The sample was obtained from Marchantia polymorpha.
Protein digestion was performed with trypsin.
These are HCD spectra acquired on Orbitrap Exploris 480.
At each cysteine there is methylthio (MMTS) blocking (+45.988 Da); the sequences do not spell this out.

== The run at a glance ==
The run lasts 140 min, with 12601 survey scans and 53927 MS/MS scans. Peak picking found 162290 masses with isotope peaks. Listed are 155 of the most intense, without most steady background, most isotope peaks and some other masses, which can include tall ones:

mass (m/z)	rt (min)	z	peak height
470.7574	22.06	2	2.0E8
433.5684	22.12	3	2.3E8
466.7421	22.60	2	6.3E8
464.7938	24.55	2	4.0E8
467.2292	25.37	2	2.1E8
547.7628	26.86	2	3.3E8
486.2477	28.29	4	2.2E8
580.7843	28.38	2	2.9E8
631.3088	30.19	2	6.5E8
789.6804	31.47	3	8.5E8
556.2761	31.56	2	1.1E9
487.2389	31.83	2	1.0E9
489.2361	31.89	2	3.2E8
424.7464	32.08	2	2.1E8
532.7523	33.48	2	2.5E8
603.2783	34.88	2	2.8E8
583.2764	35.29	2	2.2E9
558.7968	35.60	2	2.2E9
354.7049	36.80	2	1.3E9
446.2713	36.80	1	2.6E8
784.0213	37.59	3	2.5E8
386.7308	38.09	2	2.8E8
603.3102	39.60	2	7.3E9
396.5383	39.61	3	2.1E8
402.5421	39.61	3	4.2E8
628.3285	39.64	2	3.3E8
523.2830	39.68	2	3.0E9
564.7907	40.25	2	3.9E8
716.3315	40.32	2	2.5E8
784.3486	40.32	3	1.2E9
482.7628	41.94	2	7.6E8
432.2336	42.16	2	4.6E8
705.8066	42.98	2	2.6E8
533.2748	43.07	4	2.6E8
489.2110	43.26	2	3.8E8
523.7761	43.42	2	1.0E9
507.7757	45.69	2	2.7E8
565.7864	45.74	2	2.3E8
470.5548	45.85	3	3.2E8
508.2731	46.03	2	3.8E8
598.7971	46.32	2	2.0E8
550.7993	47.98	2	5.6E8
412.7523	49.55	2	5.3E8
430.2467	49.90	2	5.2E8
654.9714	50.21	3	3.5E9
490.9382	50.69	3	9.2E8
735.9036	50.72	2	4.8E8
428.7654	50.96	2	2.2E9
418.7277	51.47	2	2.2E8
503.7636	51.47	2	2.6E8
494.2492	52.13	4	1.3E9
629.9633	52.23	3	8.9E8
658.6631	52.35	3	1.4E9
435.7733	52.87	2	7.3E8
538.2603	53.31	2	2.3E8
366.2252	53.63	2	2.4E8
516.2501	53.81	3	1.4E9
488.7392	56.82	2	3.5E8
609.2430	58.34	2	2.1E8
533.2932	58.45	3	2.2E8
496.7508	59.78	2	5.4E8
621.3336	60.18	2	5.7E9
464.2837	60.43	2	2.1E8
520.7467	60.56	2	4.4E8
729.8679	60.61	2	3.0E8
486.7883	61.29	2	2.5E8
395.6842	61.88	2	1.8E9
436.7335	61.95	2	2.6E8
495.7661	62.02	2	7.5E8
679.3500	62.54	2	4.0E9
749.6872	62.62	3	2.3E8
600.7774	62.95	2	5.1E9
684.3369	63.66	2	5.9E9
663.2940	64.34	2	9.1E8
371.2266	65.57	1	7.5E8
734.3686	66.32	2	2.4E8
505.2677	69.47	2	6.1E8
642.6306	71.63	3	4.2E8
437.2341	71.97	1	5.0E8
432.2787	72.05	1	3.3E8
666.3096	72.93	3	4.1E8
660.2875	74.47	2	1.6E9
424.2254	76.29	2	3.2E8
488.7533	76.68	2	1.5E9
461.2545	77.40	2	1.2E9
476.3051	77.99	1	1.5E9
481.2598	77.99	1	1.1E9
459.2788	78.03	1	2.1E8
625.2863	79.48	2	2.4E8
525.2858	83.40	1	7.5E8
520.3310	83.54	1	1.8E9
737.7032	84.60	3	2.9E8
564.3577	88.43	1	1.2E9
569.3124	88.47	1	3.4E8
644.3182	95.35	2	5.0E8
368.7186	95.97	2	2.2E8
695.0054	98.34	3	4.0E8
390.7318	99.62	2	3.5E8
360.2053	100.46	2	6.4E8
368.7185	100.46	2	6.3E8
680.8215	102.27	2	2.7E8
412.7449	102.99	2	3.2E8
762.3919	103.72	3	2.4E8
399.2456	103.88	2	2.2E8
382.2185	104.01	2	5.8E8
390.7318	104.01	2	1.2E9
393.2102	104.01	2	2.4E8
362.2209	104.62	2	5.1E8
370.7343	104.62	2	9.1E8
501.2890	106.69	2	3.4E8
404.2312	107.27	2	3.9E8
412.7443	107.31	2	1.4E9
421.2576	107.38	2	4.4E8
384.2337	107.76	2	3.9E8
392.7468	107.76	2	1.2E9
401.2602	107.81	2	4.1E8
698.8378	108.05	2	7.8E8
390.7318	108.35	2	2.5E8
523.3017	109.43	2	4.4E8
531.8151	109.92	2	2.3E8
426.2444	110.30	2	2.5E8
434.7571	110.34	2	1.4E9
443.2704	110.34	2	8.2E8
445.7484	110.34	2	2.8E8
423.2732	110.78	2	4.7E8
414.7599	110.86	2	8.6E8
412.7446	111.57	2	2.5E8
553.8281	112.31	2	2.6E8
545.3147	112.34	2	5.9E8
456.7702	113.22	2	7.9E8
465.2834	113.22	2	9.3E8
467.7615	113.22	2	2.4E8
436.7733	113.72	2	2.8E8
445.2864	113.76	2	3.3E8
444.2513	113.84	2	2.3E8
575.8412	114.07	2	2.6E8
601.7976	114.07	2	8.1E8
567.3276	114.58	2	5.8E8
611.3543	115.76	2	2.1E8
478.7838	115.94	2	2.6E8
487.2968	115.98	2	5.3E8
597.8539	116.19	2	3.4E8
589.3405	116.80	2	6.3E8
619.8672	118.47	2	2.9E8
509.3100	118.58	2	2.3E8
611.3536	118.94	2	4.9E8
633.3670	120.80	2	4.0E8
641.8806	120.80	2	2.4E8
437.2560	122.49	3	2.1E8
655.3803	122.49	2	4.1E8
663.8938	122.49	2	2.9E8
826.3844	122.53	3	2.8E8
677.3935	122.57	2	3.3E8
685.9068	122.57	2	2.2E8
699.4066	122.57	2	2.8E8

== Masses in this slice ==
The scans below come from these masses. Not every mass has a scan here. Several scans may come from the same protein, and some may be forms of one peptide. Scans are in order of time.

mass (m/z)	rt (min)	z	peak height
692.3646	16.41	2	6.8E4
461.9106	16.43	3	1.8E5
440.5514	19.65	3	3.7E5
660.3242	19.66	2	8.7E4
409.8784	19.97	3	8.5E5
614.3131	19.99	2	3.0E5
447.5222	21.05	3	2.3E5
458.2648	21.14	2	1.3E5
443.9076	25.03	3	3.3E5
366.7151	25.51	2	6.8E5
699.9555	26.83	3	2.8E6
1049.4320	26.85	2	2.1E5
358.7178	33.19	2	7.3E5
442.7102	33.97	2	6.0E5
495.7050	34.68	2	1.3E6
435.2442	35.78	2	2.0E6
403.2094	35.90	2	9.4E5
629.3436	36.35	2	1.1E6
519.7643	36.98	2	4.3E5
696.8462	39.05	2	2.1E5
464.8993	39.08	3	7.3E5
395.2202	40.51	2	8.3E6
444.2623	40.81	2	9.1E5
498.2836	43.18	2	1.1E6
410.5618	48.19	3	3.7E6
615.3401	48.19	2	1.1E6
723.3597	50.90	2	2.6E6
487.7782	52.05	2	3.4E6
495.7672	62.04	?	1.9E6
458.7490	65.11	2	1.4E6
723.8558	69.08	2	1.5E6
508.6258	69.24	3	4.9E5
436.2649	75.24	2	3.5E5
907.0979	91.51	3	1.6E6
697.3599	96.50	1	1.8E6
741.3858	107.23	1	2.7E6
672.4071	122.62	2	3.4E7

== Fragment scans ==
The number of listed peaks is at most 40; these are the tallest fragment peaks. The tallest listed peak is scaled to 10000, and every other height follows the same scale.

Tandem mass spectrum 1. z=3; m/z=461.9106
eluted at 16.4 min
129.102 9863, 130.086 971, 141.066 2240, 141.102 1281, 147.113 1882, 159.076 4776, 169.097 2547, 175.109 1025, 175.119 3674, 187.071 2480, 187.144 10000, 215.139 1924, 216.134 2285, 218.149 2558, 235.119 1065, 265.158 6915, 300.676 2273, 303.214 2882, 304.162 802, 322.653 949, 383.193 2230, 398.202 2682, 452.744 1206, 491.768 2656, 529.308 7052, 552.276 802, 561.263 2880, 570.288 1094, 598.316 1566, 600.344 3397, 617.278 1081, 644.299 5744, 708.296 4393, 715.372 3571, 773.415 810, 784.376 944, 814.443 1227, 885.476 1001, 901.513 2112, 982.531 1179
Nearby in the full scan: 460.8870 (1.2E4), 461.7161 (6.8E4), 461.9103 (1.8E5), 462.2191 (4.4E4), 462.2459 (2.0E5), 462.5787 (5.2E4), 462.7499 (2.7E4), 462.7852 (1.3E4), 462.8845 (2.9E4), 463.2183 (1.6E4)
Fragment ions: y(1) +R (175.119), y(2) +K (303.214), y(4) +PE (529.308), y(4)++ (265.158), y(5) +A (600.344), y(5)++ (300.676), y(6) +D (715.372), y(7) +V (814.443), y(8) +A (885.476), y(9) +P (982.531), y(9)++ (491.768), b(2) +GE (187.071), b(6) (570.288), b(8) +VD (784.376), b(6)-H2O (552.276), a(2) (159.076), int. PA-CO (141.102), int. PA (169.097), int. SK (216.134), int. PAVD (383.193)
Candidate sequences:
1. GESKPAVDAPEKR [99%]
Protein: Protein SCAR (AXG93_3943s1200, A0A176WCT8)

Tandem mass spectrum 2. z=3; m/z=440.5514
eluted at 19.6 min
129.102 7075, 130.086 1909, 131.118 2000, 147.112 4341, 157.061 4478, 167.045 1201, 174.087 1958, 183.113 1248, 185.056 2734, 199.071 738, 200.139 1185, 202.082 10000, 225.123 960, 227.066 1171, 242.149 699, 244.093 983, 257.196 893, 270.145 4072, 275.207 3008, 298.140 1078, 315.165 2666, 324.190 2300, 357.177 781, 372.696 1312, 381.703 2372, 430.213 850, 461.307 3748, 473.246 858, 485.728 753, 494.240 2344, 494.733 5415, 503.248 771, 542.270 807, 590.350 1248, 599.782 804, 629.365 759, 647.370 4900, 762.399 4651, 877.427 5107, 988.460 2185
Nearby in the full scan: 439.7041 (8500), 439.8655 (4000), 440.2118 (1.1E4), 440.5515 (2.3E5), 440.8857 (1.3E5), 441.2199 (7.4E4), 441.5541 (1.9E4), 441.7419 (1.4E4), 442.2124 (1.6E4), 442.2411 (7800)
Fragment ions: y(1) +K (147.112), y(2) +K (275.207), y(4) +SV (461.307), y(5) +E (590.350), y(6) +G (647.370), y(6)++ (324.190), y(7) +N(deam) (762.399), y(7)++ (381.703), y(8) +D (877.427), y(9)++ +Q (503.248), b(2) +SN (202.082), b(3) +L (315.165), y(1)-H2O (129.102), y(1)-NH3 (130.086), y(2)-H2O (257.196), y(6)-H2O (629.365), y(7)-H2O++ (372.696), y(8)-H2O++ (430.213), y(9)-NH3 (988.460), y(9)-H2O++ (494.240), y(9)-NH3++ (494.733), b(2)-NH3 (185.056), b(3)-NH3 (298.140), a(2) (174.087), int. LQ (242.149), int. QD (244.093), int. LQD (357.177)
Candidate sequences:
1. SNLQDN(deam)GESVKK [99%]
Protein: CNNM transmembrane domain-containing protein (Mp_6g20190, A0AAF6BU33)

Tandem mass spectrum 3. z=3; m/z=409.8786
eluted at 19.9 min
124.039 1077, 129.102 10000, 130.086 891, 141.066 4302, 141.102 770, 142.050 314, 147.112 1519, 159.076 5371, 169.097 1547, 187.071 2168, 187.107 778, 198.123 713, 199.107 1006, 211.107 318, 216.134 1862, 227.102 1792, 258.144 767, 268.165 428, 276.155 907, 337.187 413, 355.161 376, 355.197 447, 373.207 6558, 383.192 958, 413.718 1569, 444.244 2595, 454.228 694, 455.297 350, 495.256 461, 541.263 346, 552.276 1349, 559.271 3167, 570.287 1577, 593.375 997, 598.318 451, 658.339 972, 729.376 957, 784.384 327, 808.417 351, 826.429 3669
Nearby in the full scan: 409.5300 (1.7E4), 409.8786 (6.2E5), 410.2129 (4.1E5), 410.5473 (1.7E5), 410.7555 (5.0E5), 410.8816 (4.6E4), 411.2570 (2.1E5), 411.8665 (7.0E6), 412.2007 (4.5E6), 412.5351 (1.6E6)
Relative to scan 1, this peptide measures about 156.10 Da lighter. Recurring here: scan 1's b(2), b(6) and b(8). Shifted by that mass, divided by the ion's charge: scan 1's y(2) to 147.112 (y(1) here), y(4) to 373.207 (y(3) here), y(4)++ to 187.107 (y(3)++ here), y(5) to 444.244 (y(4) here), y(6) to 559.271 (y(5) here).
Fragment ions: y(1) +K (147.112), y(2) +E (276.155), y(3) +P (373.207), y(3)++ (187.107), y(4) +A (444.244), y(5) +D (559.271), y(6) +V (658.339), y(7) +A (729.376), y(8) +P (826.429), y(8)++ (413.718), b(2) +GE (187.071), b(6) (570.287), b(8) +VD (784.384), b(11)++ +APE (541.263), y(1)-H2O (129.102), y(1)-NH3 (130.086), y(2)-H2O (258.144), y(3)-H2O (355.197), y(8)-H2O (808.417), b(6)-H2O (552.276), a(2) (159.076), int. PA-CO (141.102), int. PA (169.097), int. SK-H2O (198.123), int. PE-CO (199.107), int. SK (216.134), int. PE (227.102), int. PAV (268.165), int. PAVD (383.192), int. PAVDA (454.228)
Candidate sequences:
1. GESKPAVDAPEK [99%]
Protein: Protein SCAR (AXG93_3943s1200, A0A176WCT8)

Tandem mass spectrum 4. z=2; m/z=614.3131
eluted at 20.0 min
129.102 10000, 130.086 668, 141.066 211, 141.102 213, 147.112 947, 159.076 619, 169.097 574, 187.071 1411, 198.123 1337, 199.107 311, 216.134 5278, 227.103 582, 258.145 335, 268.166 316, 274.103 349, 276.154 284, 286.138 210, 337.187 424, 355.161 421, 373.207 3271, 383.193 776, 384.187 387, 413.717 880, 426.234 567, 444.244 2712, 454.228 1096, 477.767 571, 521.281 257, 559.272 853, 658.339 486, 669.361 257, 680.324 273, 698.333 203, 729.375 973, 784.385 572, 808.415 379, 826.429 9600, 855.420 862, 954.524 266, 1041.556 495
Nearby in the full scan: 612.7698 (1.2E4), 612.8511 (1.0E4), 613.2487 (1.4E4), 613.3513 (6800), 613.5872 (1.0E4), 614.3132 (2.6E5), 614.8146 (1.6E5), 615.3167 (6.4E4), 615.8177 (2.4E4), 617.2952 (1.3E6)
The same neutral mass as scan 3, in a different charge state and at about the same time. Shared peaks include scan 3's y(2), y(3), y(4), y(5), y(6), y(7), y(8) and y(8)++.
Fragment ions: y(1) +K (147.112), y(2) +E (276.154), y(3) +P (373.207), y(4) +A (444.244), y(5) +D (559.272), y(6) +V (658.339), y(7) +A (729.375), y(8) +P (826.429), y(8)++ (413.717), y(9) +K (954.524), y(9)++ (477.767), y(10) +S (1041.556), y(10)++ (521.281), b(2) +GE (187.071), b(3) +S (274.103), b(7) (669.361), b(8) +D (784.385), b(9) +A (855.420), y(1)-H2O (129.102), y(1)-NH3 (130.086), y(2)-H2O (258.145), y(4)-H2O (426.234), y(8)-H2O (808.415), b(4)-H2O (384.187), a(2) (159.076), int. PA-CO (141.102), int. PA (169.097), int. SK-H2O (198.123), int. PE-CO (199.107), int. SK (216.134), int. PE (227.103), int. PAV (268.166), int. AVD (286.138), int. PAVD (383.193), int. PAVDA (454.228)
Candidate sequences:
1. GESKPAVDAPEK [99%]
Protein: Protein SCAR (AXG93_3943s1200, A0A176WCT8)

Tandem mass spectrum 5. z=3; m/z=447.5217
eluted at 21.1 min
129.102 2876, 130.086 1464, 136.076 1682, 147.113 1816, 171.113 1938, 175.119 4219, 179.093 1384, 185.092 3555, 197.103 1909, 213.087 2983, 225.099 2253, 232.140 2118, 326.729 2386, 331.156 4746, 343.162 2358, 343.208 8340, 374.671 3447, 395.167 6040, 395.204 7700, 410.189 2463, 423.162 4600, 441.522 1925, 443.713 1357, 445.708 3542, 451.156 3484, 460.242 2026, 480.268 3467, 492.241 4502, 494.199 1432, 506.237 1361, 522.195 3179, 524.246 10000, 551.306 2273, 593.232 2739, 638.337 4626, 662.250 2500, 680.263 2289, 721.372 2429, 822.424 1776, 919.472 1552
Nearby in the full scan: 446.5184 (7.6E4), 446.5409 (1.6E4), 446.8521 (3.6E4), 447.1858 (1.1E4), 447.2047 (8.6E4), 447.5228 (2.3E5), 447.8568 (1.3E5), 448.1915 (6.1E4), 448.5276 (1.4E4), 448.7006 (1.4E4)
Fragment ions: y(1) +R (175.119), y(2) +G (232.140), y(3) +Y (395.204), y(4) +E (524.246), y(5)++ +H (331.156), y(6)++ +S (374.671), y(7)++ +A (410.189), y(8)++ +A (445.708), y(9)+++ +H (343.162), b(4) (451.156), b(5) +A (522.195), b(6) +A (593.232), b(7) +S (680.263), y(4)-H2O (506.237), b(7)-H2O (662.250), a(4) (423.162), a(5) (494.199), parent-H2O+++ (441.522), int. SH-CO (197.103), int. SH (225.099), Imm-Y (136.076)
Candidate sequences:
1. (pyro)-QDSHAASHEYGR [90%]
Protein: Protein SCAR (AXG93_3943s1200, A0A176WCT8)

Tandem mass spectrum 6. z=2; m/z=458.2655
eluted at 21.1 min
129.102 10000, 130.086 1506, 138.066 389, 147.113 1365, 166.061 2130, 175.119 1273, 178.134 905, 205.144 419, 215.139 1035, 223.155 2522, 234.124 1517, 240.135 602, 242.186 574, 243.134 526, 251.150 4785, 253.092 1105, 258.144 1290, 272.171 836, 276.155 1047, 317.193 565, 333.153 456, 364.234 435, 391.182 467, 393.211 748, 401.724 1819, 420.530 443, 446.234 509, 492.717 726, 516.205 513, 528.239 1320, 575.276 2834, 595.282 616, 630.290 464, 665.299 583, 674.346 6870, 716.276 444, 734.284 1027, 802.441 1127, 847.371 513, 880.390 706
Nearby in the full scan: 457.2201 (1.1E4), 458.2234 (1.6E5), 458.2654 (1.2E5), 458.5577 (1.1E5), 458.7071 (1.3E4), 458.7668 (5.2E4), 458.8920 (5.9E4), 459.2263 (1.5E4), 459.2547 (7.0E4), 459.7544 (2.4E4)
Fragment ions: y(1) +R (175.119), y(3) +AA (317.193), y(4) +E (446.234), y(5) +E (575.276), y(6) +V (674.346), y(7) +K (802.441), y(7)++ (401.724), b(2) +IK (242.186), y(7)-NH3++ (393.211)
Candidate sequences:
1. IKVEEAAR [95%]
Protein: Rho-GAP domain-containing protein (Mp_4g20730, A0AAF6BC30)
Likely co-fragmented peptide: LHIEGASHHDEK/3 at m/z 458.22, with y(1) (147.113), b(2) (251.150), y(2) (276.155), b(3) (364.234), y(3) (391.182), y(4) (528.239), y(5) (665.299), y(8) (880.390)

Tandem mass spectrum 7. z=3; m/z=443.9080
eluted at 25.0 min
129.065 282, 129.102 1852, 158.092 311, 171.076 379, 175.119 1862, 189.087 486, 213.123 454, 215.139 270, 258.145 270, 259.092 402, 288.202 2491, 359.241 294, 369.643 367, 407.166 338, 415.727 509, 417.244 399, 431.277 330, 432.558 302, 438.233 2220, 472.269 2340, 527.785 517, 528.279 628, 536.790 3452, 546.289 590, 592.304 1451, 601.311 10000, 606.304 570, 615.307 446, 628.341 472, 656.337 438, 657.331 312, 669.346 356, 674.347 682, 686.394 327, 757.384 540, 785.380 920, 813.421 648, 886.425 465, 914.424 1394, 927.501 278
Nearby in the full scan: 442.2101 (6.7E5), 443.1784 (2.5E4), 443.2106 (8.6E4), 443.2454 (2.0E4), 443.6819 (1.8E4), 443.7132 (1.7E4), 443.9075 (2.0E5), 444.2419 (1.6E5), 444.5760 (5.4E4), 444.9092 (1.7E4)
Fragment ions: y(1) +R (175.119), y(2) +L (288.202), y(3) +E (417.244), y(4) +E (546.289), y(5) +Q (674.347), y(6)++ +R (415.727), y(7)++ +L (472.269), y(8)++ +E (536.790), y(9)++ +E (601.311), b(2) +KE (258.145), y(1)-NH3 (158.092), y(4)-H2O (528.279), y(5)-H2O (656.337), y(6)-NH3 (813.421), y(8)-H2O++ (527.785), y(9)-H2O++ (592.304), parent-NH3+++ (438.233), int. EE (259.092)
Candidate sequences:
1. KEELRQEELR [99%]
Protein: Protein SCAR (AXG93_3943s1200, A0A176WCT8)

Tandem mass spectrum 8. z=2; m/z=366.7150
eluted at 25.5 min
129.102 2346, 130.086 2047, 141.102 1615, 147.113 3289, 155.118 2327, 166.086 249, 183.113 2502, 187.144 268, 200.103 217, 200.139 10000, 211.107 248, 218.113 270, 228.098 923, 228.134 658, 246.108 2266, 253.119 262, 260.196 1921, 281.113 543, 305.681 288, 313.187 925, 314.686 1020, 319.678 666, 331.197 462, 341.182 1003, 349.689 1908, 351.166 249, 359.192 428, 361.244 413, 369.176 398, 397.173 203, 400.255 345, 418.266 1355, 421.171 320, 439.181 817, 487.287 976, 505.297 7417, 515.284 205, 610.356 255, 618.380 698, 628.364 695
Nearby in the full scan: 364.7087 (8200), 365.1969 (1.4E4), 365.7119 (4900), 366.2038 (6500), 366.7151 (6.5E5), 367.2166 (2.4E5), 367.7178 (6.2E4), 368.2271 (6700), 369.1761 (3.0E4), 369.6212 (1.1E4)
Fragment ions: y(1) +K (147.113), y(2) +I (260.196), y(3) +T (361.244), y(4) +G (418.266), y(5) +S (505.297), y(6) +I (618.380), b(2) +NI (228.134), y(1)-H2O (129.102), y(1)-NH3 (130.086), y(4)-H2O (400.255), y(5)-H2O (487.287), b(2)-NH3 (211.107), a(2) (200.139), int. SGT-H2O (228.098), int. SGT (246.108), int. ISGT (359.192)
Candidate sequences:
1. NISGTIK [98%]
Protein: 3-phosphoshikimate 1-carboxyvinyltransferase (AXG93_93s1370, A0A176WSA0)

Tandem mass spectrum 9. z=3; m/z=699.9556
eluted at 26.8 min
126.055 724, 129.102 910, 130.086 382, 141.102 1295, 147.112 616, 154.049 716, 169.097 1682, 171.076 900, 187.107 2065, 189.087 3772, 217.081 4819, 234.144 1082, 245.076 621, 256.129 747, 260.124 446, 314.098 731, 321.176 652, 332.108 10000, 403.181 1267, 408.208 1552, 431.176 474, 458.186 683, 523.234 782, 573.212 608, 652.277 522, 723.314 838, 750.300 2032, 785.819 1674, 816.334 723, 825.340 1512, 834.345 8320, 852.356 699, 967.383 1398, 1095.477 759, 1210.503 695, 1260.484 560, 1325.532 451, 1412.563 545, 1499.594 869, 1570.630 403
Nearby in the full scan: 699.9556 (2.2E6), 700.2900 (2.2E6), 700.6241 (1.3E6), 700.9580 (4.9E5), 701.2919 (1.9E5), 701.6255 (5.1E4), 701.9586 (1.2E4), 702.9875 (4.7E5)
Fragment ions: y(1) +K (147.112), y(2) +S (234.144), y(3) +S (321.176), y(4) +S (408.208), y(5) +D (523.234), y(6) +E (652.277), y(7) +A (723.314), y(8) +E (852.356), y(9) +D (967.383), y(10) +K (1095.477), y(11) +D (1210.503), y(12) +D (1325.532), y(13) +S (1412.563), y(14) +S (1499.594), y(14)++ (750.300), y(15) +A (1570.630), y(15)++ (785.819), y(16)++ +P (834.345), b(2) +SE (217.081), b(3) +D (332.108), b(4) +V (431.176), y(1)-H2O (129.102), y(1)-NH3 (130.086), y(16)-H2O++ (825.340), b(3)-H2O (314.098), a(2) (189.087), a(4) (403.181), int. PA-CO (141.102), int. PA (169.097), int. ED (245.076), int. PAS (256.129), int. PASSD (458.186), int. PASSDD (573.212)
Candidate sequences:
1. SEDVPASSDDKDEAEDSSSK [99%]
Protein: CS domain-containing protein (AXG93_4697s1080, A0A176VQ92)

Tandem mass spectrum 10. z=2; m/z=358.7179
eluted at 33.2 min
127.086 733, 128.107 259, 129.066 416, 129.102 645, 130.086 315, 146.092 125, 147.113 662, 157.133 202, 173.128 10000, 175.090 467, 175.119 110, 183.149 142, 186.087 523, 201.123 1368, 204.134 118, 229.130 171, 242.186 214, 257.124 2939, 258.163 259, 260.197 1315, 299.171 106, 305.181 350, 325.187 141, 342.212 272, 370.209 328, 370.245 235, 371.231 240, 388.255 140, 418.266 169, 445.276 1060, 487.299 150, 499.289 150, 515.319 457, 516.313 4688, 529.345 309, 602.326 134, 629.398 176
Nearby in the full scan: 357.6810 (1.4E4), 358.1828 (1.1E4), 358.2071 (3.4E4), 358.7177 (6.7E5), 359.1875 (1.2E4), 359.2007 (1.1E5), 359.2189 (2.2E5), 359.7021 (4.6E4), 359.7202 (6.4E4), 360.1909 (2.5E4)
Fragment ions: y(1) +K (147.113), y(2) +L (260.197), y(3) +Q (388.255), y(4) +G (445.276), y(5) +A (516.313), y(6) +L (629.398), b(2) +SL (201.123), y(1)-H2O (129.102), y(1)-NH3 (130.086), y(2)-H2O (242.186), y(3)-H2O (370.245), y(3)-NH3 (371.231), y(5)-NH3 (499.289), a(2) (173.128), int. AG (129.066), int. GQ (186.087), int. AGQ (257.124), int. GQL (299.171), int. LAGQ (370.209)
Candidate sequences:
1. SLAGQLK [98%]
Protein: O-fucosyltransferase family protein (AXG93_4368s2190, A0A176VY78)

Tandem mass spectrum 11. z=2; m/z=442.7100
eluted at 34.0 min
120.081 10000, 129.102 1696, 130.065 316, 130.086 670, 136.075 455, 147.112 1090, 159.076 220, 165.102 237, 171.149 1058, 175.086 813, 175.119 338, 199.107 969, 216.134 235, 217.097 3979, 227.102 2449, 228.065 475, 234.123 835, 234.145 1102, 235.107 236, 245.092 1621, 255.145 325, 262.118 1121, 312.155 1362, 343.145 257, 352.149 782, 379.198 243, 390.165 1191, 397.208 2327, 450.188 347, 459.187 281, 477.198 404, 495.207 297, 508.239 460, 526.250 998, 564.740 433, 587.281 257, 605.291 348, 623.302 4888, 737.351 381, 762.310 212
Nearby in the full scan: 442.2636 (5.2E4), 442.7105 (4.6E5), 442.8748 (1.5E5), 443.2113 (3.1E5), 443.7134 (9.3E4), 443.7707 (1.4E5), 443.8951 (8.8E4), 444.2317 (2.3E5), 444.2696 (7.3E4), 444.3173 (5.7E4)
Fragment ions: y(1) +K (147.112), y(2) +S (234.145), y(3) +Y (397.208), y(4) +E (526.250), y(5) +P (623.302), y(5)++ (312.155), y(6) +N (737.351), b(2) +FN (262.118), y(1)-H2O (129.102), y(1)-NH3 (130.086), y(2)-H2O (216.134), y(3)-H2O (379.198), y(4)-H2O (508.239), y(5)-H2O (605.291), b(2)-NH3 (245.092), a(2) (234.123), int. PE-CO (199.107), int. PE (227.102), int. PEY (390.165), int. PEYS (477.198), Imm-F (120.081), Imm-Y (136.075)
Candidate sequences:
1. FNPEYSK [99%]
Protein: Protein SCAR (AXG93_3943s1200, A0A176WCT8)

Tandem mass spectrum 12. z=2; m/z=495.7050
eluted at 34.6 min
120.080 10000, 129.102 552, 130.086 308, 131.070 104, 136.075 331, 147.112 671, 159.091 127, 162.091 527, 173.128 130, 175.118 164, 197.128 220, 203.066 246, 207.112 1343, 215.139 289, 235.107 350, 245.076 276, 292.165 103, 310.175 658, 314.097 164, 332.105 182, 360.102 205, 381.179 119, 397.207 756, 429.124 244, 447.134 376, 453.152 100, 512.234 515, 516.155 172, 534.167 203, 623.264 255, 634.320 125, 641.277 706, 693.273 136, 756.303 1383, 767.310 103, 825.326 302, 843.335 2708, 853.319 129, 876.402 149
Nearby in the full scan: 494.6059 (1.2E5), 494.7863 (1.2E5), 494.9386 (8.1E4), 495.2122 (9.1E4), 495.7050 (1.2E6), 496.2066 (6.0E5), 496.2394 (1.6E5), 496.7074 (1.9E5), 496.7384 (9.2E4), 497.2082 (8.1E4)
Fragment ions: y(1) +K (147.112), y(2) +Y (310.175), y(3) +S (397.207), y(4) +D (512.234), y(5) +E (641.277), y(6) +D (756.303), y(7) +S (843.335), b(2) +FS (235.107), y(1)-H2O (129.102), y(1)-NH3 (130.086), y(2)-H2O (292.165), y(5)-H2O (623.264), y(7)-H2O (825.326), a(2) (207.112), int. SD (203.066), int. DE (245.076), int. SDE-H2O (314.097), int. SDE (332.105), int. DED (360.102), int. SDED (447.134), Imm-F (120.080), Imm-Y (136.075)
Candidate sequences:
1. FSDEDSYK [99%]
Protein: Acetyl-coenzyme A carboxylase carboxyl transferase subunit beta, chloroplastic (accD, P12217)

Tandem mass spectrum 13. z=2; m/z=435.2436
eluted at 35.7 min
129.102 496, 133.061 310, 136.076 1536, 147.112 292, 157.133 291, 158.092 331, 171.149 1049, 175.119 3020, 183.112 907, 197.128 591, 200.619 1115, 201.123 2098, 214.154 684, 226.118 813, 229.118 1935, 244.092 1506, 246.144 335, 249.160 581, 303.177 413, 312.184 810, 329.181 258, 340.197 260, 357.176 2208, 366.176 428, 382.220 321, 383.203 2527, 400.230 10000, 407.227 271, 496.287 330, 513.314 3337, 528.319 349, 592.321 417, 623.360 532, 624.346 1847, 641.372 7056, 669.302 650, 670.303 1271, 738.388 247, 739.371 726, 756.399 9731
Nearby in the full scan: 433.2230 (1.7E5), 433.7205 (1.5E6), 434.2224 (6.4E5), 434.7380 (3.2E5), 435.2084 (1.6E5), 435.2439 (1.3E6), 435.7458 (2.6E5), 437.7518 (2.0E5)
Fragment ions: y(1) +R (175.119), y(2) +Q (303.177), y(3) +P (400.230), y(4) +I (513.314), y(5) +Q (641.372), y(6) +D (756.399), b(2) +ID (229.118), b(3) +Q (357.176), y(1)-NH3 (158.092), y(3)-H2O (382.220), y(3)-NH3 (383.203), y(4)-NH3 (496.287), y(5)-NH3 (624.346), y(6)-H2O (738.388), y(6)-NH3 (739.371), a(2) (201.123), a(3) (329.181), int. PQ (226.118), int. DQ (244.092)
Candidate sequences:
1. IDQIPQR [75%]

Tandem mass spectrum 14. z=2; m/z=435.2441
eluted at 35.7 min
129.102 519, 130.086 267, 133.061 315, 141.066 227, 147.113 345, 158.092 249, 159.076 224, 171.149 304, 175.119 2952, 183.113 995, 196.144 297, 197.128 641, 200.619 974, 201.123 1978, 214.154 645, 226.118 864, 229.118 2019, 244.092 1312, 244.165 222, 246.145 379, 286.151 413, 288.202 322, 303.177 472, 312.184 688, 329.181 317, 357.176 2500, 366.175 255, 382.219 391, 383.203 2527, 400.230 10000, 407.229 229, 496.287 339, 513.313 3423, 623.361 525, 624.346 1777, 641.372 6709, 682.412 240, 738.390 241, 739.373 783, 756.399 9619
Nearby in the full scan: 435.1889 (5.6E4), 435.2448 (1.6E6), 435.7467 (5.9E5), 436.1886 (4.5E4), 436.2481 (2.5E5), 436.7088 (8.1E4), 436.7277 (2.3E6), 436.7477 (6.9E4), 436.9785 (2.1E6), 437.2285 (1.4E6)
Fragment ions: y(1) +R (175.119), y(2) +Q (303.177), y(3) +P (400.230), y(4) +I (513.313), y(5) +Q (641.372), y(6) +D (756.399), b(2) +ID (229.118), b(3) +Q (357.176), y(1)-NH3 (158.092), y(2)-NH3 (286.151), y(3)-H2O (382.219), y(3)-NH3 (383.203), y(4)-NH3 (496.287), y(5)-NH3 (624.346), y(6)-H2O (738.390), y(6)-NH3 (739.373), a(2) (201.123), a(3) (329.181), int. PQ (226.118), int. DQ (244.092)
Candidate sequences:
1. IDQIPQR [75%]

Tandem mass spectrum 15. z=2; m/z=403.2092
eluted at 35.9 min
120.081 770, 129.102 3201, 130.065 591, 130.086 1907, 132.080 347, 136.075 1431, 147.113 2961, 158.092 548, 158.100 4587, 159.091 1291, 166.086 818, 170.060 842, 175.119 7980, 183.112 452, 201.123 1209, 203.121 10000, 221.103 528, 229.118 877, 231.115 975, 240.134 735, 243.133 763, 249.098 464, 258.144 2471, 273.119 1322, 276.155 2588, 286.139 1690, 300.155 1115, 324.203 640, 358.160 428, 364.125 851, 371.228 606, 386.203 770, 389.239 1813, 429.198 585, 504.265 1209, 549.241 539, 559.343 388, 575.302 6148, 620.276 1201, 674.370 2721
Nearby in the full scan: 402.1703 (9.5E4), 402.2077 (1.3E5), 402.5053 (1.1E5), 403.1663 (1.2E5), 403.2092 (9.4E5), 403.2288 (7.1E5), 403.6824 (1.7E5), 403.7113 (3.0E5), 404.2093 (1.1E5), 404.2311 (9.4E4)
Fragment ions: y(1) +K (147.113), y(2) +E (276.155), y(3) +I (389.239), y(4) +D (504.265), y(5) +A (575.302), y(6) +V (674.370), b(2) +MV (231.115), y(1)-H2O (129.102), y(1)-NH3 (130.086), y(2)-H2O (258.144), y(3)-H2O (371.228), a(2) (203.121), int. DI-CO (201.123), int. DI (229.118), int. IE (243.133), int. VAD (286.139), int. ADI (300.155), int. DIE (358.160), int. ADIE (429.198)
Candidate sequences:
1. MVADIEK [99%]
Protein: Protein SCAR (AXG93_3943s1200, A0A176WCT8)

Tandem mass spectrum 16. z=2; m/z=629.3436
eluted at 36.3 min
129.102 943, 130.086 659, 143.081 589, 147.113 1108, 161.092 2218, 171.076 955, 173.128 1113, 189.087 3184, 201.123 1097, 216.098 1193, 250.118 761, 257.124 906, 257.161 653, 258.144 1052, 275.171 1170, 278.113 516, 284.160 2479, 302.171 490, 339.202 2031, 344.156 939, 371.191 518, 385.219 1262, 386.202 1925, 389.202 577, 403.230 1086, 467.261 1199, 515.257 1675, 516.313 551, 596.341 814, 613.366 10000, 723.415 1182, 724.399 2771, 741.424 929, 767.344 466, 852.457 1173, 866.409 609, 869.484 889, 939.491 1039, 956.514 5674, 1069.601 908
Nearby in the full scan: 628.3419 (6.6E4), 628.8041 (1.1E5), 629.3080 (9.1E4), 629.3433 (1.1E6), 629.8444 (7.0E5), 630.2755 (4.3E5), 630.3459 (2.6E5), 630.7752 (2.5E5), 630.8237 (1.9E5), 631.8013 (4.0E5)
Fragment ions: y(1) +K (147.113), y(2) +Q (275.171), y(3) +Q (403.230), y(4) +L (516.313), y(5) +P (613.366), y(6) +Q (741.424), y(7) +Q (869.484), y(8) +S (956.514), y(9) +I (1069.601), b(2) +TS (189.087), b(3) +I (302.171), b(4) +S (389.202), y(1)-H2O (129.102), y(1)-NH3 (130.086), y(2)-H2O (257.161), y(2)-NH3 (258.144), y(3)-H2O (385.219), y(3)-NH3 (386.202), y(5)-NH3 (596.341), y(6)-NH3 (724.399), y(7)-NH3 (852.457), y(8)-NH3 (939.491), b(2)-H2O (171.076), b(3)-H2O (284.160), b(4)-H2O (371.191), a(2) (161.092), int. SI-CO (173.128), int. SI (201.123), int. SQ (216.098), int. QQ (257.124), int. QPL (339.202), int. SQQ (344.156), int. QQPL (467.261)
Candidate sequences:
1. TSISQQPLQQK [99%]
Protein: CNNM transmembrane domain-containing protein (Mp_6g20190, A0AAF6BU33)

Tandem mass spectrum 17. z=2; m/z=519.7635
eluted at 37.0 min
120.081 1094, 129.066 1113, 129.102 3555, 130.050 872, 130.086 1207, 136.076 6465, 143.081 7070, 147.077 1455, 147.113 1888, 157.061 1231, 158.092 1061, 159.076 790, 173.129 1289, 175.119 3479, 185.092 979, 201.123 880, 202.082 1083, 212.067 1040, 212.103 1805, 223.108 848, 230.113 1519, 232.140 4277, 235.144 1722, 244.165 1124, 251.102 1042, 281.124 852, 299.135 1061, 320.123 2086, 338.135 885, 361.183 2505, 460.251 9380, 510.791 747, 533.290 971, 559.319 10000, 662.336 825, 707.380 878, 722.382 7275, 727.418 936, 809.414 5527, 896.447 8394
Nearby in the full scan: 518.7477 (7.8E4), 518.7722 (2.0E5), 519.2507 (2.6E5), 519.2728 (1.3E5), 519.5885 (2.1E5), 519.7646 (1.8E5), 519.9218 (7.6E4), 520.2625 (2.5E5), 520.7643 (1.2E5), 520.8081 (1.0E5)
Fragment ions: y(1) +R (175.119), y(2) +G (232.140), y(3) +E (361.183), y(4) +V (460.251), y(5) +V (559.319), y(6) +Y (722.382), y(7) +S (809.414), y(8) +S (896.447), b(2) +AA (143.081), b(3) +S (230.113), y(1)-NH3 (158.092), b(3)-H2O (212.103), b(4)-H2O (299.135), int. AS (159.076), int. SY-CO (223.108), int. SY (251.102), int. SSY-H2O (320.123), int. SSY (338.135), Imm-Y (136.076)
Candidate sequences:
1. AASSYVVEGR [99%]
Protein: ER membrane protein complex subunit 7 beta-sandwich domain-containing protein (Mp_7g10850, A0AAF6BY86)

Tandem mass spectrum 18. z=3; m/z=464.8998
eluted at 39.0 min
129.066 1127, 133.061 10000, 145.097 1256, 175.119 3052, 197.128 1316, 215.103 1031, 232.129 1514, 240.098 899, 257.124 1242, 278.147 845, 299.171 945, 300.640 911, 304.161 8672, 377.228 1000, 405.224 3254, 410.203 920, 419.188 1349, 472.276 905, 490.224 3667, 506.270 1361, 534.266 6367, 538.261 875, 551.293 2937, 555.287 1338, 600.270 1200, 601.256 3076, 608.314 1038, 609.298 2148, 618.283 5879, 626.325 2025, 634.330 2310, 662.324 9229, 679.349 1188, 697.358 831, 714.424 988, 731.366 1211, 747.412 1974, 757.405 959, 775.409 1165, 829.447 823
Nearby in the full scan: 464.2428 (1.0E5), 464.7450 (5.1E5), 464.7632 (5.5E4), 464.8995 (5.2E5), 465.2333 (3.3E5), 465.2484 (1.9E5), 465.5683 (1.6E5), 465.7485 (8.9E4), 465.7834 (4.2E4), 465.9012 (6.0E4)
Fragment ions: y(1) +R (175.119), y(2) +E (304.161), y(3) +D (419.188), y(4) +A (490.224), y(5) +Q (618.283), y(6) +I (731.366), b(3) +RTF (405.224), b(4) +E (534.266), b(5) +Q (662.324), b(6) +I (775.409), y(5)-H2O (600.270), y(5)-NH3 (601.256), y(5)-H2O++ (300.640), b(6)-H2O (757.405), a(3) (377.228), a(4) (506.270), a(5) (634.330), a(6) (747.412)
Candidate sequences:
1. RTFEQIQADER [99%]
Protein: Protein SCAR (AXG93_3943s1200, A0A176WCT8)

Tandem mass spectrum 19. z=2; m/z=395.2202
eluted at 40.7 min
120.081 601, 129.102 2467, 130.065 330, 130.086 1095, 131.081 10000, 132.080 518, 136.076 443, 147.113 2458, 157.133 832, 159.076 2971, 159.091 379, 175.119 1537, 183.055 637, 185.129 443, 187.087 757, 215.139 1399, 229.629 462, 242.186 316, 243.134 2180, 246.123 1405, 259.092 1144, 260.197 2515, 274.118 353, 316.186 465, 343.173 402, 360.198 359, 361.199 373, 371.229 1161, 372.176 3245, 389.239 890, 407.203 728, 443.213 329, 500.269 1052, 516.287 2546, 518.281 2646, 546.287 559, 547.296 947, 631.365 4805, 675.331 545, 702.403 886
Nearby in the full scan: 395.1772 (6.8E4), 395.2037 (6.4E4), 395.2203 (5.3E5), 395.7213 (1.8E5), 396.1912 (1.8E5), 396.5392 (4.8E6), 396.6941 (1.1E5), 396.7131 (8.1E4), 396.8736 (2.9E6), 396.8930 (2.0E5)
Fragment ions: y(1) +K (147.113), y(2) +I (260.197), y(3) +E (389.239), y(4) +E (518.281), y(5) +L (631.365), y(5)++ (316.186), y(6) +A (702.403), b(2) +SA (159.076), y(1)-H2O (129.102), y(1)-NH3 (130.086), y(2)-H2O (242.186), y(3)-H2O (371.229), y(4)-H2O (500.269), a(2) (131.081), int. AL-CO (157.133), int. AL (185.129), int. LE-CO (215.139), int. LE (243.134), int. EE (259.092), int. LEE (372.176), int. ALEE (443.213)
Candidate sequences:
1. SALEEIK [95%]
Protein: Ribosomal protein L3 (AXG93_461s1200, A0A176VDP4)

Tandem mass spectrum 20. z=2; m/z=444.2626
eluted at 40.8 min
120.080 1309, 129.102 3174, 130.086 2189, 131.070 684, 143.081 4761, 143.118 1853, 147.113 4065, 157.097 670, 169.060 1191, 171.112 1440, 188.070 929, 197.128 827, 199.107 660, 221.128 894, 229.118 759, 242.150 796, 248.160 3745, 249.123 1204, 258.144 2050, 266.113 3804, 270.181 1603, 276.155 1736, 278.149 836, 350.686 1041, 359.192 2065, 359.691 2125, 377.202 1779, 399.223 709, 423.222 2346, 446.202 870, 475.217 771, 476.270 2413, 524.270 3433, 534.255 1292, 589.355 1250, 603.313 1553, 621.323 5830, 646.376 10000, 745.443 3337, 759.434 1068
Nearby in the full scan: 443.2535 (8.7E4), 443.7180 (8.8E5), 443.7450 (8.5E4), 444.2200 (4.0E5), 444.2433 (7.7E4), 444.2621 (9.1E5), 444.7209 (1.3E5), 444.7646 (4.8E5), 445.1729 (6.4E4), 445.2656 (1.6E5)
Fragment ions: y(1) +K (147.113), y(2) +T (248.160), y(3) +E (377.202), y(4) +V (476.270), y(5) +L (589.355), y(6) +G (646.376), y(7) +V (745.443), b(2) +AA (143.081), b(3) +V (242.150), y(1)-H2O (129.102), y(1)-NH3 (130.086), y(3)-H2O (359.192), int. AV-CO (143.118), int. VG (157.097), int. AV (171.112), int. VE (229.118), int. VGL (270.181), int. GLVE (399.223)
Candidate sequences:
1. AAVGLVETK [99%]
Protein: Rho-GAP domain-containing protein (Mp_4g20730, A0AAF6BC30)

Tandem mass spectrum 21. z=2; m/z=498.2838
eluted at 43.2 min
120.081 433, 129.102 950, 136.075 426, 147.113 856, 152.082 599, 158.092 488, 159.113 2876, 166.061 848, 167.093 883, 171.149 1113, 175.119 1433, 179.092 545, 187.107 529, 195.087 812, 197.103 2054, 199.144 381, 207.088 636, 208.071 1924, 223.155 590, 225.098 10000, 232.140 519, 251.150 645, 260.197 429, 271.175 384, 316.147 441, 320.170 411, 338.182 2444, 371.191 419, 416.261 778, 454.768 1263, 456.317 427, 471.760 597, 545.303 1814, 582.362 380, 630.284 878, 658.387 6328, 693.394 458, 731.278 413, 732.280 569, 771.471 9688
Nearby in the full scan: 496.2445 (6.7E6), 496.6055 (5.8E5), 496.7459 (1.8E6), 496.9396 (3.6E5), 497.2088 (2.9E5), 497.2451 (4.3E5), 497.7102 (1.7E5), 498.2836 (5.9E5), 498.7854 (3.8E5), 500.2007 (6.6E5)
Fragment ions: y(1) +R (175.119), y(3) +QI (416.261), y(4) +E (545.303), y(5) +L (658.387), y(6) +L (771.471), y(7)++ +H (454.768), b(2) +SH (225.098), b(3) +L (338.182), y(1)-NH3 (158.092), y(2)-NH3 (271.175), b(2)-H2O (207.088), b(3)-H2O (320.170), a(2) (197.103), int. HL-CO (223.155), int. HL (251.150), int. LEQ (371.191)
Candidate sequences:
1. SHLLEQIR [99%]
Protein: Protein SCAR (AXG93_3943s1200, A0A176WCT8)

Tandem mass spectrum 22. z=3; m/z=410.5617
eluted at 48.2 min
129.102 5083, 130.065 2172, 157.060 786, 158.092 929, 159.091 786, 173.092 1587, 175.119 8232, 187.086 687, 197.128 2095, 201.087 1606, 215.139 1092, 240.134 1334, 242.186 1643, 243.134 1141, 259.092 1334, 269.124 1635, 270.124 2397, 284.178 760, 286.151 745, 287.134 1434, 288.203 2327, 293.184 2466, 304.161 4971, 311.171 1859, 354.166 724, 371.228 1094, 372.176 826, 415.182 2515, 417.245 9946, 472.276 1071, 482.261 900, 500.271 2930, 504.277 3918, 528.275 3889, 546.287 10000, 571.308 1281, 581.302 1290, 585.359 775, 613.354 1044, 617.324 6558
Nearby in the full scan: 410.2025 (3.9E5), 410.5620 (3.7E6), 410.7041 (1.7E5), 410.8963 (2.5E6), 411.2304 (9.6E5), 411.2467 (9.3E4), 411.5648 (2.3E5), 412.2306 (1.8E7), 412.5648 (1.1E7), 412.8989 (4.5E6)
Fragment ions: y(1) +R (175.119), y(2) +E (304.161), y(3) +I (417.245), y(4) +E (546.287), y(5) +A (617.324), b(2) +LK (242.186), b(3) +E (371.228), b(4) +E (500.271), b(5) +I (613.354), y(1)-NH3 (158.092), y(2)-H2O (286.151), y(2)-NH3 (287.134), y(4)-H2O (528.275), b(4)-H2O (482.261), a(4) (472.276), a(5) (585.359), int. AE-CO (173.092), int. AE (201.087), int. EI-CO (215.139), int. EI (243.134), int. EE (259.092), int. EEI-H2O (354.166), int. EEI (372.176)
Candidate sequences:
1. LKEEIAEIER [99%]
Protein: Protein TIC 100 (AXG93_4273s1270, A0A176VGH9)

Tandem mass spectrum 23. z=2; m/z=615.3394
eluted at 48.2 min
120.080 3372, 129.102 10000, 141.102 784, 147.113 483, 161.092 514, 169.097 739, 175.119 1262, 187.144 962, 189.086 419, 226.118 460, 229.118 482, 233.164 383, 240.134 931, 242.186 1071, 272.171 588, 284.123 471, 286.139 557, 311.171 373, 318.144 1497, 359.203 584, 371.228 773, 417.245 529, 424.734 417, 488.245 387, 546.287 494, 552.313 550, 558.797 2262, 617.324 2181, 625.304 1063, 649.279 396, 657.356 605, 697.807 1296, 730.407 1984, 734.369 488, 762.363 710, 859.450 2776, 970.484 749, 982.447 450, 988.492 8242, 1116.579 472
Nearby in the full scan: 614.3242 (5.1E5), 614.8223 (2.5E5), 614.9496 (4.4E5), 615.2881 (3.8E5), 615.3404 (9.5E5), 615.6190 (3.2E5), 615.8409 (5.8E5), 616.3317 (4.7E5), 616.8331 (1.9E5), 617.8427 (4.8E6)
Same neutral mass as scan 22, at another charge and at about the same time. Recurring here: that scan's b(2), b(3), y(1), y(3), y(4) and y(5).
Fragment ions: y(1) +R (175.119), y(3) +IE (417.245), y(4) +E (546.287), y(5) +A (617.324), y(6) +I (730.407), y(7) +E (859.450), y(8) +E (988.492), y(9) +K (1116.579), y(9)++ (558.797), b(2) +LK (242.186), b(3) +E (371.228), y(8)-H2O (970.484)
Candidate sequences:
1. LKEEIAEIER [99%]
Protein: Protein TIC 100 (AXG93_4273s1270, A0A176VGH9)
Likely co-fragmented peptide: TSFLPADEGYHHESPR/3 at m/z 614.95, with b(2) (189.086), y(2) (272.171), y(3) (359.203), y(4) (488.245), y(5) (625.304), y(6) (762.363), y(8) (982.447)

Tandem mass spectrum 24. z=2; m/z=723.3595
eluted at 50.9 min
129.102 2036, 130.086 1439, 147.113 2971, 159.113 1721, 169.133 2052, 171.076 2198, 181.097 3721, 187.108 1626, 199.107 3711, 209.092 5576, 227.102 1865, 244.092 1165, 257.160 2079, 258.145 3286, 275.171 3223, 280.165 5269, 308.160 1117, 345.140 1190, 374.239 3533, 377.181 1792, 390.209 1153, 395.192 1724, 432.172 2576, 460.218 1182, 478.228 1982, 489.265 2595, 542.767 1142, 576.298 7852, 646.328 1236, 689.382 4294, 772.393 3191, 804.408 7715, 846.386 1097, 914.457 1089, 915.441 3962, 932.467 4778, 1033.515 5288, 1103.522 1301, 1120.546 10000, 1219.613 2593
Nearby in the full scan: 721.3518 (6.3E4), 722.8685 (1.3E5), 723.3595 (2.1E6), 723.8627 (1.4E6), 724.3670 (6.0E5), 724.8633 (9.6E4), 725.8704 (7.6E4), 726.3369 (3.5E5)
Fragment ions: y(1) +K (147.113), y(2) +Q (275.171), y(3) +V (374.239), y(4) +D (489.265), y(5) +S (576.298), y(6) +I (689.382), y(7) +D (804.408), y(8) +Q (932.467), y(9) +T (1033.515), y(10) +S (1120.546), y(11) +V (1219.613), b(2) +EP (227.102), y(1)-H2O (129.102), y(1)-NH3 (130.086), y(2)-H2O (257.160), y(2)-NH3 (258.145), y(8)-H2O (914.457), y(8)-NH3 (915.441), y(10)-NH3 (1103.522), b(2)-H2O (209.092), b(3)-H2O (308.160), b(4)-H2O (395.192), a(2) (199.107), int. VS-CO (159.113), int. VS (187.108), int. QD (244.092), int. TQD (345.140), int. STQD (432.172)
Candidate sequences:
1. EPVSTQDISDVQK [99%]
Protein: Protein SCAR (AXG93_3943s1200, A0A176WCT8)

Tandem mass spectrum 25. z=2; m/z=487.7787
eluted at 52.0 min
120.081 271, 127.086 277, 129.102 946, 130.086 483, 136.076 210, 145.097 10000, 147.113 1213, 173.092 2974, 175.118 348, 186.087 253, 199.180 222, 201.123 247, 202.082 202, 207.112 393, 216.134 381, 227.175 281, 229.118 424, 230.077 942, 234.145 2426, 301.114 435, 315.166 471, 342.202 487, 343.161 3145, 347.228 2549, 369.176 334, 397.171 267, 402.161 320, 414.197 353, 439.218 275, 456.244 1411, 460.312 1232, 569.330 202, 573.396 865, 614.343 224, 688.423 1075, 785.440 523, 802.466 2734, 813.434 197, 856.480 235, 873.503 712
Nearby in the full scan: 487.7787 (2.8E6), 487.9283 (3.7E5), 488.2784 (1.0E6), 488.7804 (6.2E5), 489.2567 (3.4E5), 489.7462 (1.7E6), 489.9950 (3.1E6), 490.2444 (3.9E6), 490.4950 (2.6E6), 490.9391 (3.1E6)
Fragment ions: y(1) +K (147.113), y(2) +S (234.145), y(3) +L (347.228), y(4) +I (460.312), y(5) +L (573.396), y(6) +D (688.423), y(7) +N (802.466), y(8) +A (873.503), b(2) +TA (173.092), b(4) +ND (402.161), y(1)-H2O (129.102), y(1)-NH3 (130.086), y(2)-H2O (216.134), y(7)-NH3 (785.440), y(8)-NH3 (856.480), a(2) (145.097), int. AN (186.087), int. LI-CO (199.180), int. LS (201.123), int. ND-CO (202.082), int. LI (227.175), int. DL (229.118), int. ND (230.077), int. AND (301.114), int. DLI (342.202), int. NDL (343.161), int. ANDL (414.197), int. NDLI (456.244)
Candidate sequences:
1. TANDLILSK [99%]
Protein: Protein SCAR (AXG93_3943s1200, A0A176WCT8)

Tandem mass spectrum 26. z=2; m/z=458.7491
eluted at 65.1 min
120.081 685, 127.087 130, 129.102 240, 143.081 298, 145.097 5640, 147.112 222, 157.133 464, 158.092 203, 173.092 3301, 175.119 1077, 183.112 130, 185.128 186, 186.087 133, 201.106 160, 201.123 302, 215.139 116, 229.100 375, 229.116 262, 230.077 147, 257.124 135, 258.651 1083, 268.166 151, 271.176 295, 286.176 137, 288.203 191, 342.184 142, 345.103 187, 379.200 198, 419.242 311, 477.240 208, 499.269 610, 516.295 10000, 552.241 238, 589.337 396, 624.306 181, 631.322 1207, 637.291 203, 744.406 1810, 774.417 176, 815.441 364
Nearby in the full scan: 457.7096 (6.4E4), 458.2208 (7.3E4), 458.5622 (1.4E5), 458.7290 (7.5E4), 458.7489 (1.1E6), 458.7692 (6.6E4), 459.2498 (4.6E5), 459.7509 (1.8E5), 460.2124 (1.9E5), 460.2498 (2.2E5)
Fragment ions: y(1) +R (175.119), y(2) +L (288.203), y(3) +M (419.242), y(4) +P (516.295), y(4)++ (258.651), y(5) +D (631.322), y(6) +L (744.406), y(7) +A (815.441), b(2) +TA (173.092), b(3) +L (286.176), y(1)-NH3 (158.092), y(2)-NH3 (271.176), y(4)-NH3 (499.269), b(3)-H2O (268.166), a(2) (145.097), int. AL-CO (157.133), int. AL (185.128), int. PM-CO (201.106), int. LD-CO (201.123), int. PM (229.100), int. LD (229.116), int. PML (342.184)
Candidate sequences:
1. TALDPMLR [99%]
Protein: Protein SCAR (AXG93_3943s1200, A0A176WCT8)

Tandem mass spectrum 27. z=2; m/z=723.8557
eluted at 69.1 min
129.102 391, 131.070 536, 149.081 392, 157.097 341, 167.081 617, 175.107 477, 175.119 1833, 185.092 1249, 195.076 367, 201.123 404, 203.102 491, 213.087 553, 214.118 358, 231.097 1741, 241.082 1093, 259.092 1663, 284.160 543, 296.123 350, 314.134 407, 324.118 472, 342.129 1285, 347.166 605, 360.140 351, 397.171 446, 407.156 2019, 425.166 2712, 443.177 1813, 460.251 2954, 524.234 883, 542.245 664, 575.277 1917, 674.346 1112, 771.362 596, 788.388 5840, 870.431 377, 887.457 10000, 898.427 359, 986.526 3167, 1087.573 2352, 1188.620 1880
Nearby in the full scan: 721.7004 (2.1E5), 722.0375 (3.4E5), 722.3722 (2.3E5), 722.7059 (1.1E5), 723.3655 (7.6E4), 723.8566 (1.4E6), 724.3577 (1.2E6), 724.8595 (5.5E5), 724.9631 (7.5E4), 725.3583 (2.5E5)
Fragment ions: y(1) +R (175.119), y(3) +GD (347.166), y(4) +L (460.251), y(5) +D (575.277), y(6) +V (674.346), y(7) +N (788.388), y(8) +V (887.457), y(9) +V (986.526), y(10) +T (1087.573), y(11) +T (1188.620), b(2) +EE (259.092), b(3) +T (360.140), y(7)-NH3 (771.362), y(8)-NH3 (870.431), b(2)-H2O (241.082), b(3)-H2O (342.129), b(4)-H2O (443.177), b(5)-H2O (542.245), a(2) (231.097), int. TT-CO (175.107), int. TT-H2O (185.092), int. TV (201.123), int. TT (203.102), int. VN (214.118)
Candidate sequences:
1. EETTVVNVDLGDR [99%]
Protein: 3-dehydroquinate synthase (AXG93_4324s1570, A0A176W020)

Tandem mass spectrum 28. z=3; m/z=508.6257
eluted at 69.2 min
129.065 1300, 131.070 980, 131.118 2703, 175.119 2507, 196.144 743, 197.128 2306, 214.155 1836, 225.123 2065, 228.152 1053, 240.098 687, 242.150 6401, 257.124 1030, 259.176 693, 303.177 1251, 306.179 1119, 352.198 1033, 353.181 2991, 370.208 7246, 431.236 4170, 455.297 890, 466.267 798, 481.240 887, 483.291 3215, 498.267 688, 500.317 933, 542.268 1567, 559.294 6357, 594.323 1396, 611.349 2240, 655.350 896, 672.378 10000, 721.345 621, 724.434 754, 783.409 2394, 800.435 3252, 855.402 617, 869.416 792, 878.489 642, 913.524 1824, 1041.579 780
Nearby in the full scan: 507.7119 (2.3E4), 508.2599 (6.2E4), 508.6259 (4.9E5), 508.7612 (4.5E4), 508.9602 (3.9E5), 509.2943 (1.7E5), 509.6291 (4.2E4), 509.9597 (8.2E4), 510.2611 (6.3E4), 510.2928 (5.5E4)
Fragment ions: y(1) +R (175.119), y(2) +Q (303.177), y(3) +Q (431.236), y(4) +Q (559.294), y(5) +L (672.378), y(6) +Q (800.435), y(7) +L (913.524), y(8) +Q (1041.579), b(2) +LQ (242.150), b(3) +Q (370.208), b(4) +I (483.291), b(5) +Q (611.349), b(6) +L (724.434), y(4)-NH3 (542.268), y(5)-NH3 (655.350), y(6)-NH3 (783.409), b(2)-NH3 (225.123), b(3)-H2O (352.198), b(3)-NH3 (353.181), b(4)-NH3 (466.267), b(5)-NH3 (594.323), a(2) (214.155), a(4) (455.297), int. QQ (257.124), int. QQIQ (498.267)
Candidate sequences:
1. LQQIQLQLQQQR [99%]
Protein: Protein SCAR (AXG93_3943s1200, A0A176WCT8)

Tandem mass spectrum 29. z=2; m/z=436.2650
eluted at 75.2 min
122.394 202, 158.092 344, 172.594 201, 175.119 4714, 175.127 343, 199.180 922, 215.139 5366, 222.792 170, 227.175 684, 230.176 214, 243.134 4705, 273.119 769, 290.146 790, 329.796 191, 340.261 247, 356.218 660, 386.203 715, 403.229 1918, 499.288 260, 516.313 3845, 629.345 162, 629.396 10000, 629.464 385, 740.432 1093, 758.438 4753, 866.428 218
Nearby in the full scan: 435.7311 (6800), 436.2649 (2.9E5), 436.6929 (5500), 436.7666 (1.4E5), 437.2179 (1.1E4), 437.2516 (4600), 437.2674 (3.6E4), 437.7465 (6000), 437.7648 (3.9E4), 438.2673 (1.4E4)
Fragment ions: y(1) +R (175.119), y(2) +D (290.146), y(3) +I (403.229), y(4) +L (516.313), y(5) +L (629.396), y(6) +E (758.438), b(2) +IE (243.134), b(3) +L (356.218), y(1)-NH3 (158.092), y(2)-NH3 (273.119), y(3)-NH3 (386.203), y(4)-NH3 (499.288), y(6)-H2O (740.432), a(2) (215.139), int. LL-CO (199.180), int. LL (227.175), int. LLI (340.261)
Candidate sequences:
1. IELLIDR [99%]
Protein: Acetyl-coenzyme A carboxylase carboxyl transferase subunit beta, chloroplastic (accD, P12217)

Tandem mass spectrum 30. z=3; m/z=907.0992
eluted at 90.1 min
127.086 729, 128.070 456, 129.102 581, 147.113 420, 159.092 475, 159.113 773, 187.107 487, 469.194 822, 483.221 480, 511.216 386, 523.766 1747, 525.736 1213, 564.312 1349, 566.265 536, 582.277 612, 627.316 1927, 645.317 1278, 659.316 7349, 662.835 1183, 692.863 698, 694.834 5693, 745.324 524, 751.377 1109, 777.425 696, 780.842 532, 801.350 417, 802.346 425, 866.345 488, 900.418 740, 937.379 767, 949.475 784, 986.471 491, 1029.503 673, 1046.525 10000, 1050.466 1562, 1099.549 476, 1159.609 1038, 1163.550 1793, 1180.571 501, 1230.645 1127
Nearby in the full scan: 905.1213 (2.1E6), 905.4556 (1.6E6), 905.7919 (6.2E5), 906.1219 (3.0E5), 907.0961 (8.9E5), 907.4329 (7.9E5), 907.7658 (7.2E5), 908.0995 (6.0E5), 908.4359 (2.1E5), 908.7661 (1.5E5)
Fragment ions: no assignments
Candidate sequences: not identified

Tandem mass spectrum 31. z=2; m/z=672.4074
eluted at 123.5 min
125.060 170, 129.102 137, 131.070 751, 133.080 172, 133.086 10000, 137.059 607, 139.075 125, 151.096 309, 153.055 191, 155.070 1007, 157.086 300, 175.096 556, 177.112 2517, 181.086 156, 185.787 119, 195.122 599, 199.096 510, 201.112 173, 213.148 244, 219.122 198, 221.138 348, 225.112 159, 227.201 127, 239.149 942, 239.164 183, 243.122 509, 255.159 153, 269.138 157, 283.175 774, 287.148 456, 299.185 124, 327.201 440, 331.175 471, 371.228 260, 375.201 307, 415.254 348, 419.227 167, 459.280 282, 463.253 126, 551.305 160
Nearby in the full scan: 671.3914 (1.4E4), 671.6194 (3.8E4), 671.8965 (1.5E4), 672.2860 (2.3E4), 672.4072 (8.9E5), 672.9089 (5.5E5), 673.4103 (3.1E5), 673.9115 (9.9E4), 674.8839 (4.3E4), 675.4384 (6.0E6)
Fragment ions: no assignments
Candidate sequences: no reliable match

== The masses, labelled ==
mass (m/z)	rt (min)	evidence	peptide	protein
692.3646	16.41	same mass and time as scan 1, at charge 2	GESKPAVDAPEKR	Protein SCAR (A0A176WCT8)
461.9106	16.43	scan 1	GESKPAVDAPEKR	Protein SCAR (A0A176WCT8)
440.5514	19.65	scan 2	SNLQDN(deam)GESVKK	CNNM transmembrane domain-containing protein (A0AAF6BU33)
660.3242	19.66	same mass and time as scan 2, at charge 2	SNLQDN(deam)GESVKK	CNNM transmembrane domain-containing protein (A0AAF6BU33)
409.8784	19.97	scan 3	GESKPAVDAPEK	Protein SCAR (A0A176WCT8)
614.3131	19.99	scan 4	GESKPAVDAPEK	Protein SCAR (A0A176WCT8)
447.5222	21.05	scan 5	(pyro)-QDSHAASHEYGR	Protein SCAR (A0A176WCT8)
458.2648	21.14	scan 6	IKVEEAAR	Rho-GAP domain-containing protein (A0AAF6BC30)
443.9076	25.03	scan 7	KEELRQEELR	Protein SCAR (A0A176WCT8)
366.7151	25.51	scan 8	NISGTIK	3-phosphoshikimate 1-carboxyvinyltransferase (A0A176WSA0)
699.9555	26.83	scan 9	SEDVPASSDDKDEAEDSSSK	CS domain-containing protein (A0A176VQ92)
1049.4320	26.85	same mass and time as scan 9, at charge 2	SEDVPASSDDKDEAEDSSSK	CS domain-containing protein (A0A176VQ92)
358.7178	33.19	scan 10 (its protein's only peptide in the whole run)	SLAGQLK	O-fucosyltransferase family protein (A0A176VY78) (rests on one peptide)
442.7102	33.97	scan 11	FNPEYSK	Protein SCAR (A0A176WCT8)
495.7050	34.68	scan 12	FSDEDSYK	accD
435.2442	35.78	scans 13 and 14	IDQIPQR (uncertain)	-
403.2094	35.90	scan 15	MVADIEK	Protein SCAR (A0A176WCT8)
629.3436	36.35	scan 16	TSISQQPLQQK	CNNM transmembrane domain-containing protein (A0AAF6BU33)
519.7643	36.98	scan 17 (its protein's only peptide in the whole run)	AASSYVVEGR	ER membrane protein complex subunit 7 beta-sandwich domain-containing protein (A0AAF6BY86) (rests on one peptide)
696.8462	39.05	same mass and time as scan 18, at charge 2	RTFEQIQADER	Protein SCAR (A0A176WCT8)
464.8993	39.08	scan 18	RTFEQIQADER	Protein SCAR (A0A176WCT8)
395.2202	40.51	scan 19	SALEEIK	Ribosomal protein L3 (A0A176VDP4)
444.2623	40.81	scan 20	AAVGLVETK	Rho-GAP domain-containing protein (A0AAF6BC30)
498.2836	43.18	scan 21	SHLLEQIR	Protein SCAR (A0A176WCT8)
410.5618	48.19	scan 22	LKEEIAEIER	Protein TIC 100 (A0A176VGH9)
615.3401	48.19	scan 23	LKEEIAEIER	Protein TIC 100 (A0A176VGH9)
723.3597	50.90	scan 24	EPVSTQDISDVQK	Protein SCAR (A0A176WCT8)
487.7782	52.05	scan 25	TANDLILSK	Protein SCAR (A0A176WCT8)
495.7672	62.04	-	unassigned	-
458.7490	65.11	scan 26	TALDPMLR	Protein SCAR (A0A176WCT8)
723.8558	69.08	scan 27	EETTVVNVDLGDR	3-dehydroquinate synthase (A0A176W020)
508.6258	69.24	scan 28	LQQIQLQLQQQR	Protein SCAR (A0A176WCT8)
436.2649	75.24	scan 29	IELLIDR	accD
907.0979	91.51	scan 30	unassigned	-
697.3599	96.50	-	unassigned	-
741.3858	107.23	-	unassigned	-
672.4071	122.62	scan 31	unassigned	-

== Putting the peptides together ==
- Scans 1, 3, 4, 5, 7, 11, 15, 18, 21, 24, 25, 26 and 28: 12 peptides of Protein SCAR (AXG93_3943s1200, A0A176WCT8). These scans cover residues 215-221, 262-273, 542-559, 581-592, 613-622, 1031-1056, 1271-1278, 1312-1320 and 1497-1504 of its 1610 residues.
- Scans 2 and 16: 2 peptides of CNNM transmembrane domain-containing protein (Mp_6g20190, A0AAF6BU33). These scans cover residues 543-565 of its 573 residues.
- Scans 6 and 20: 2 peptides of Rho-GAP domain-containing protein (Mp_4g20730, A0AAF6BC30). These scans cover residues 116-124 and 132-139 of its 456 residues.
- Scans 12 and 29: 2 peptides of Acetyl-coenzyme A carboxylase carboxyl transferase subunit beta, chloroplastic (accD, P12217). These scans cover residues 85-91 and 109-116 of its 316 residues.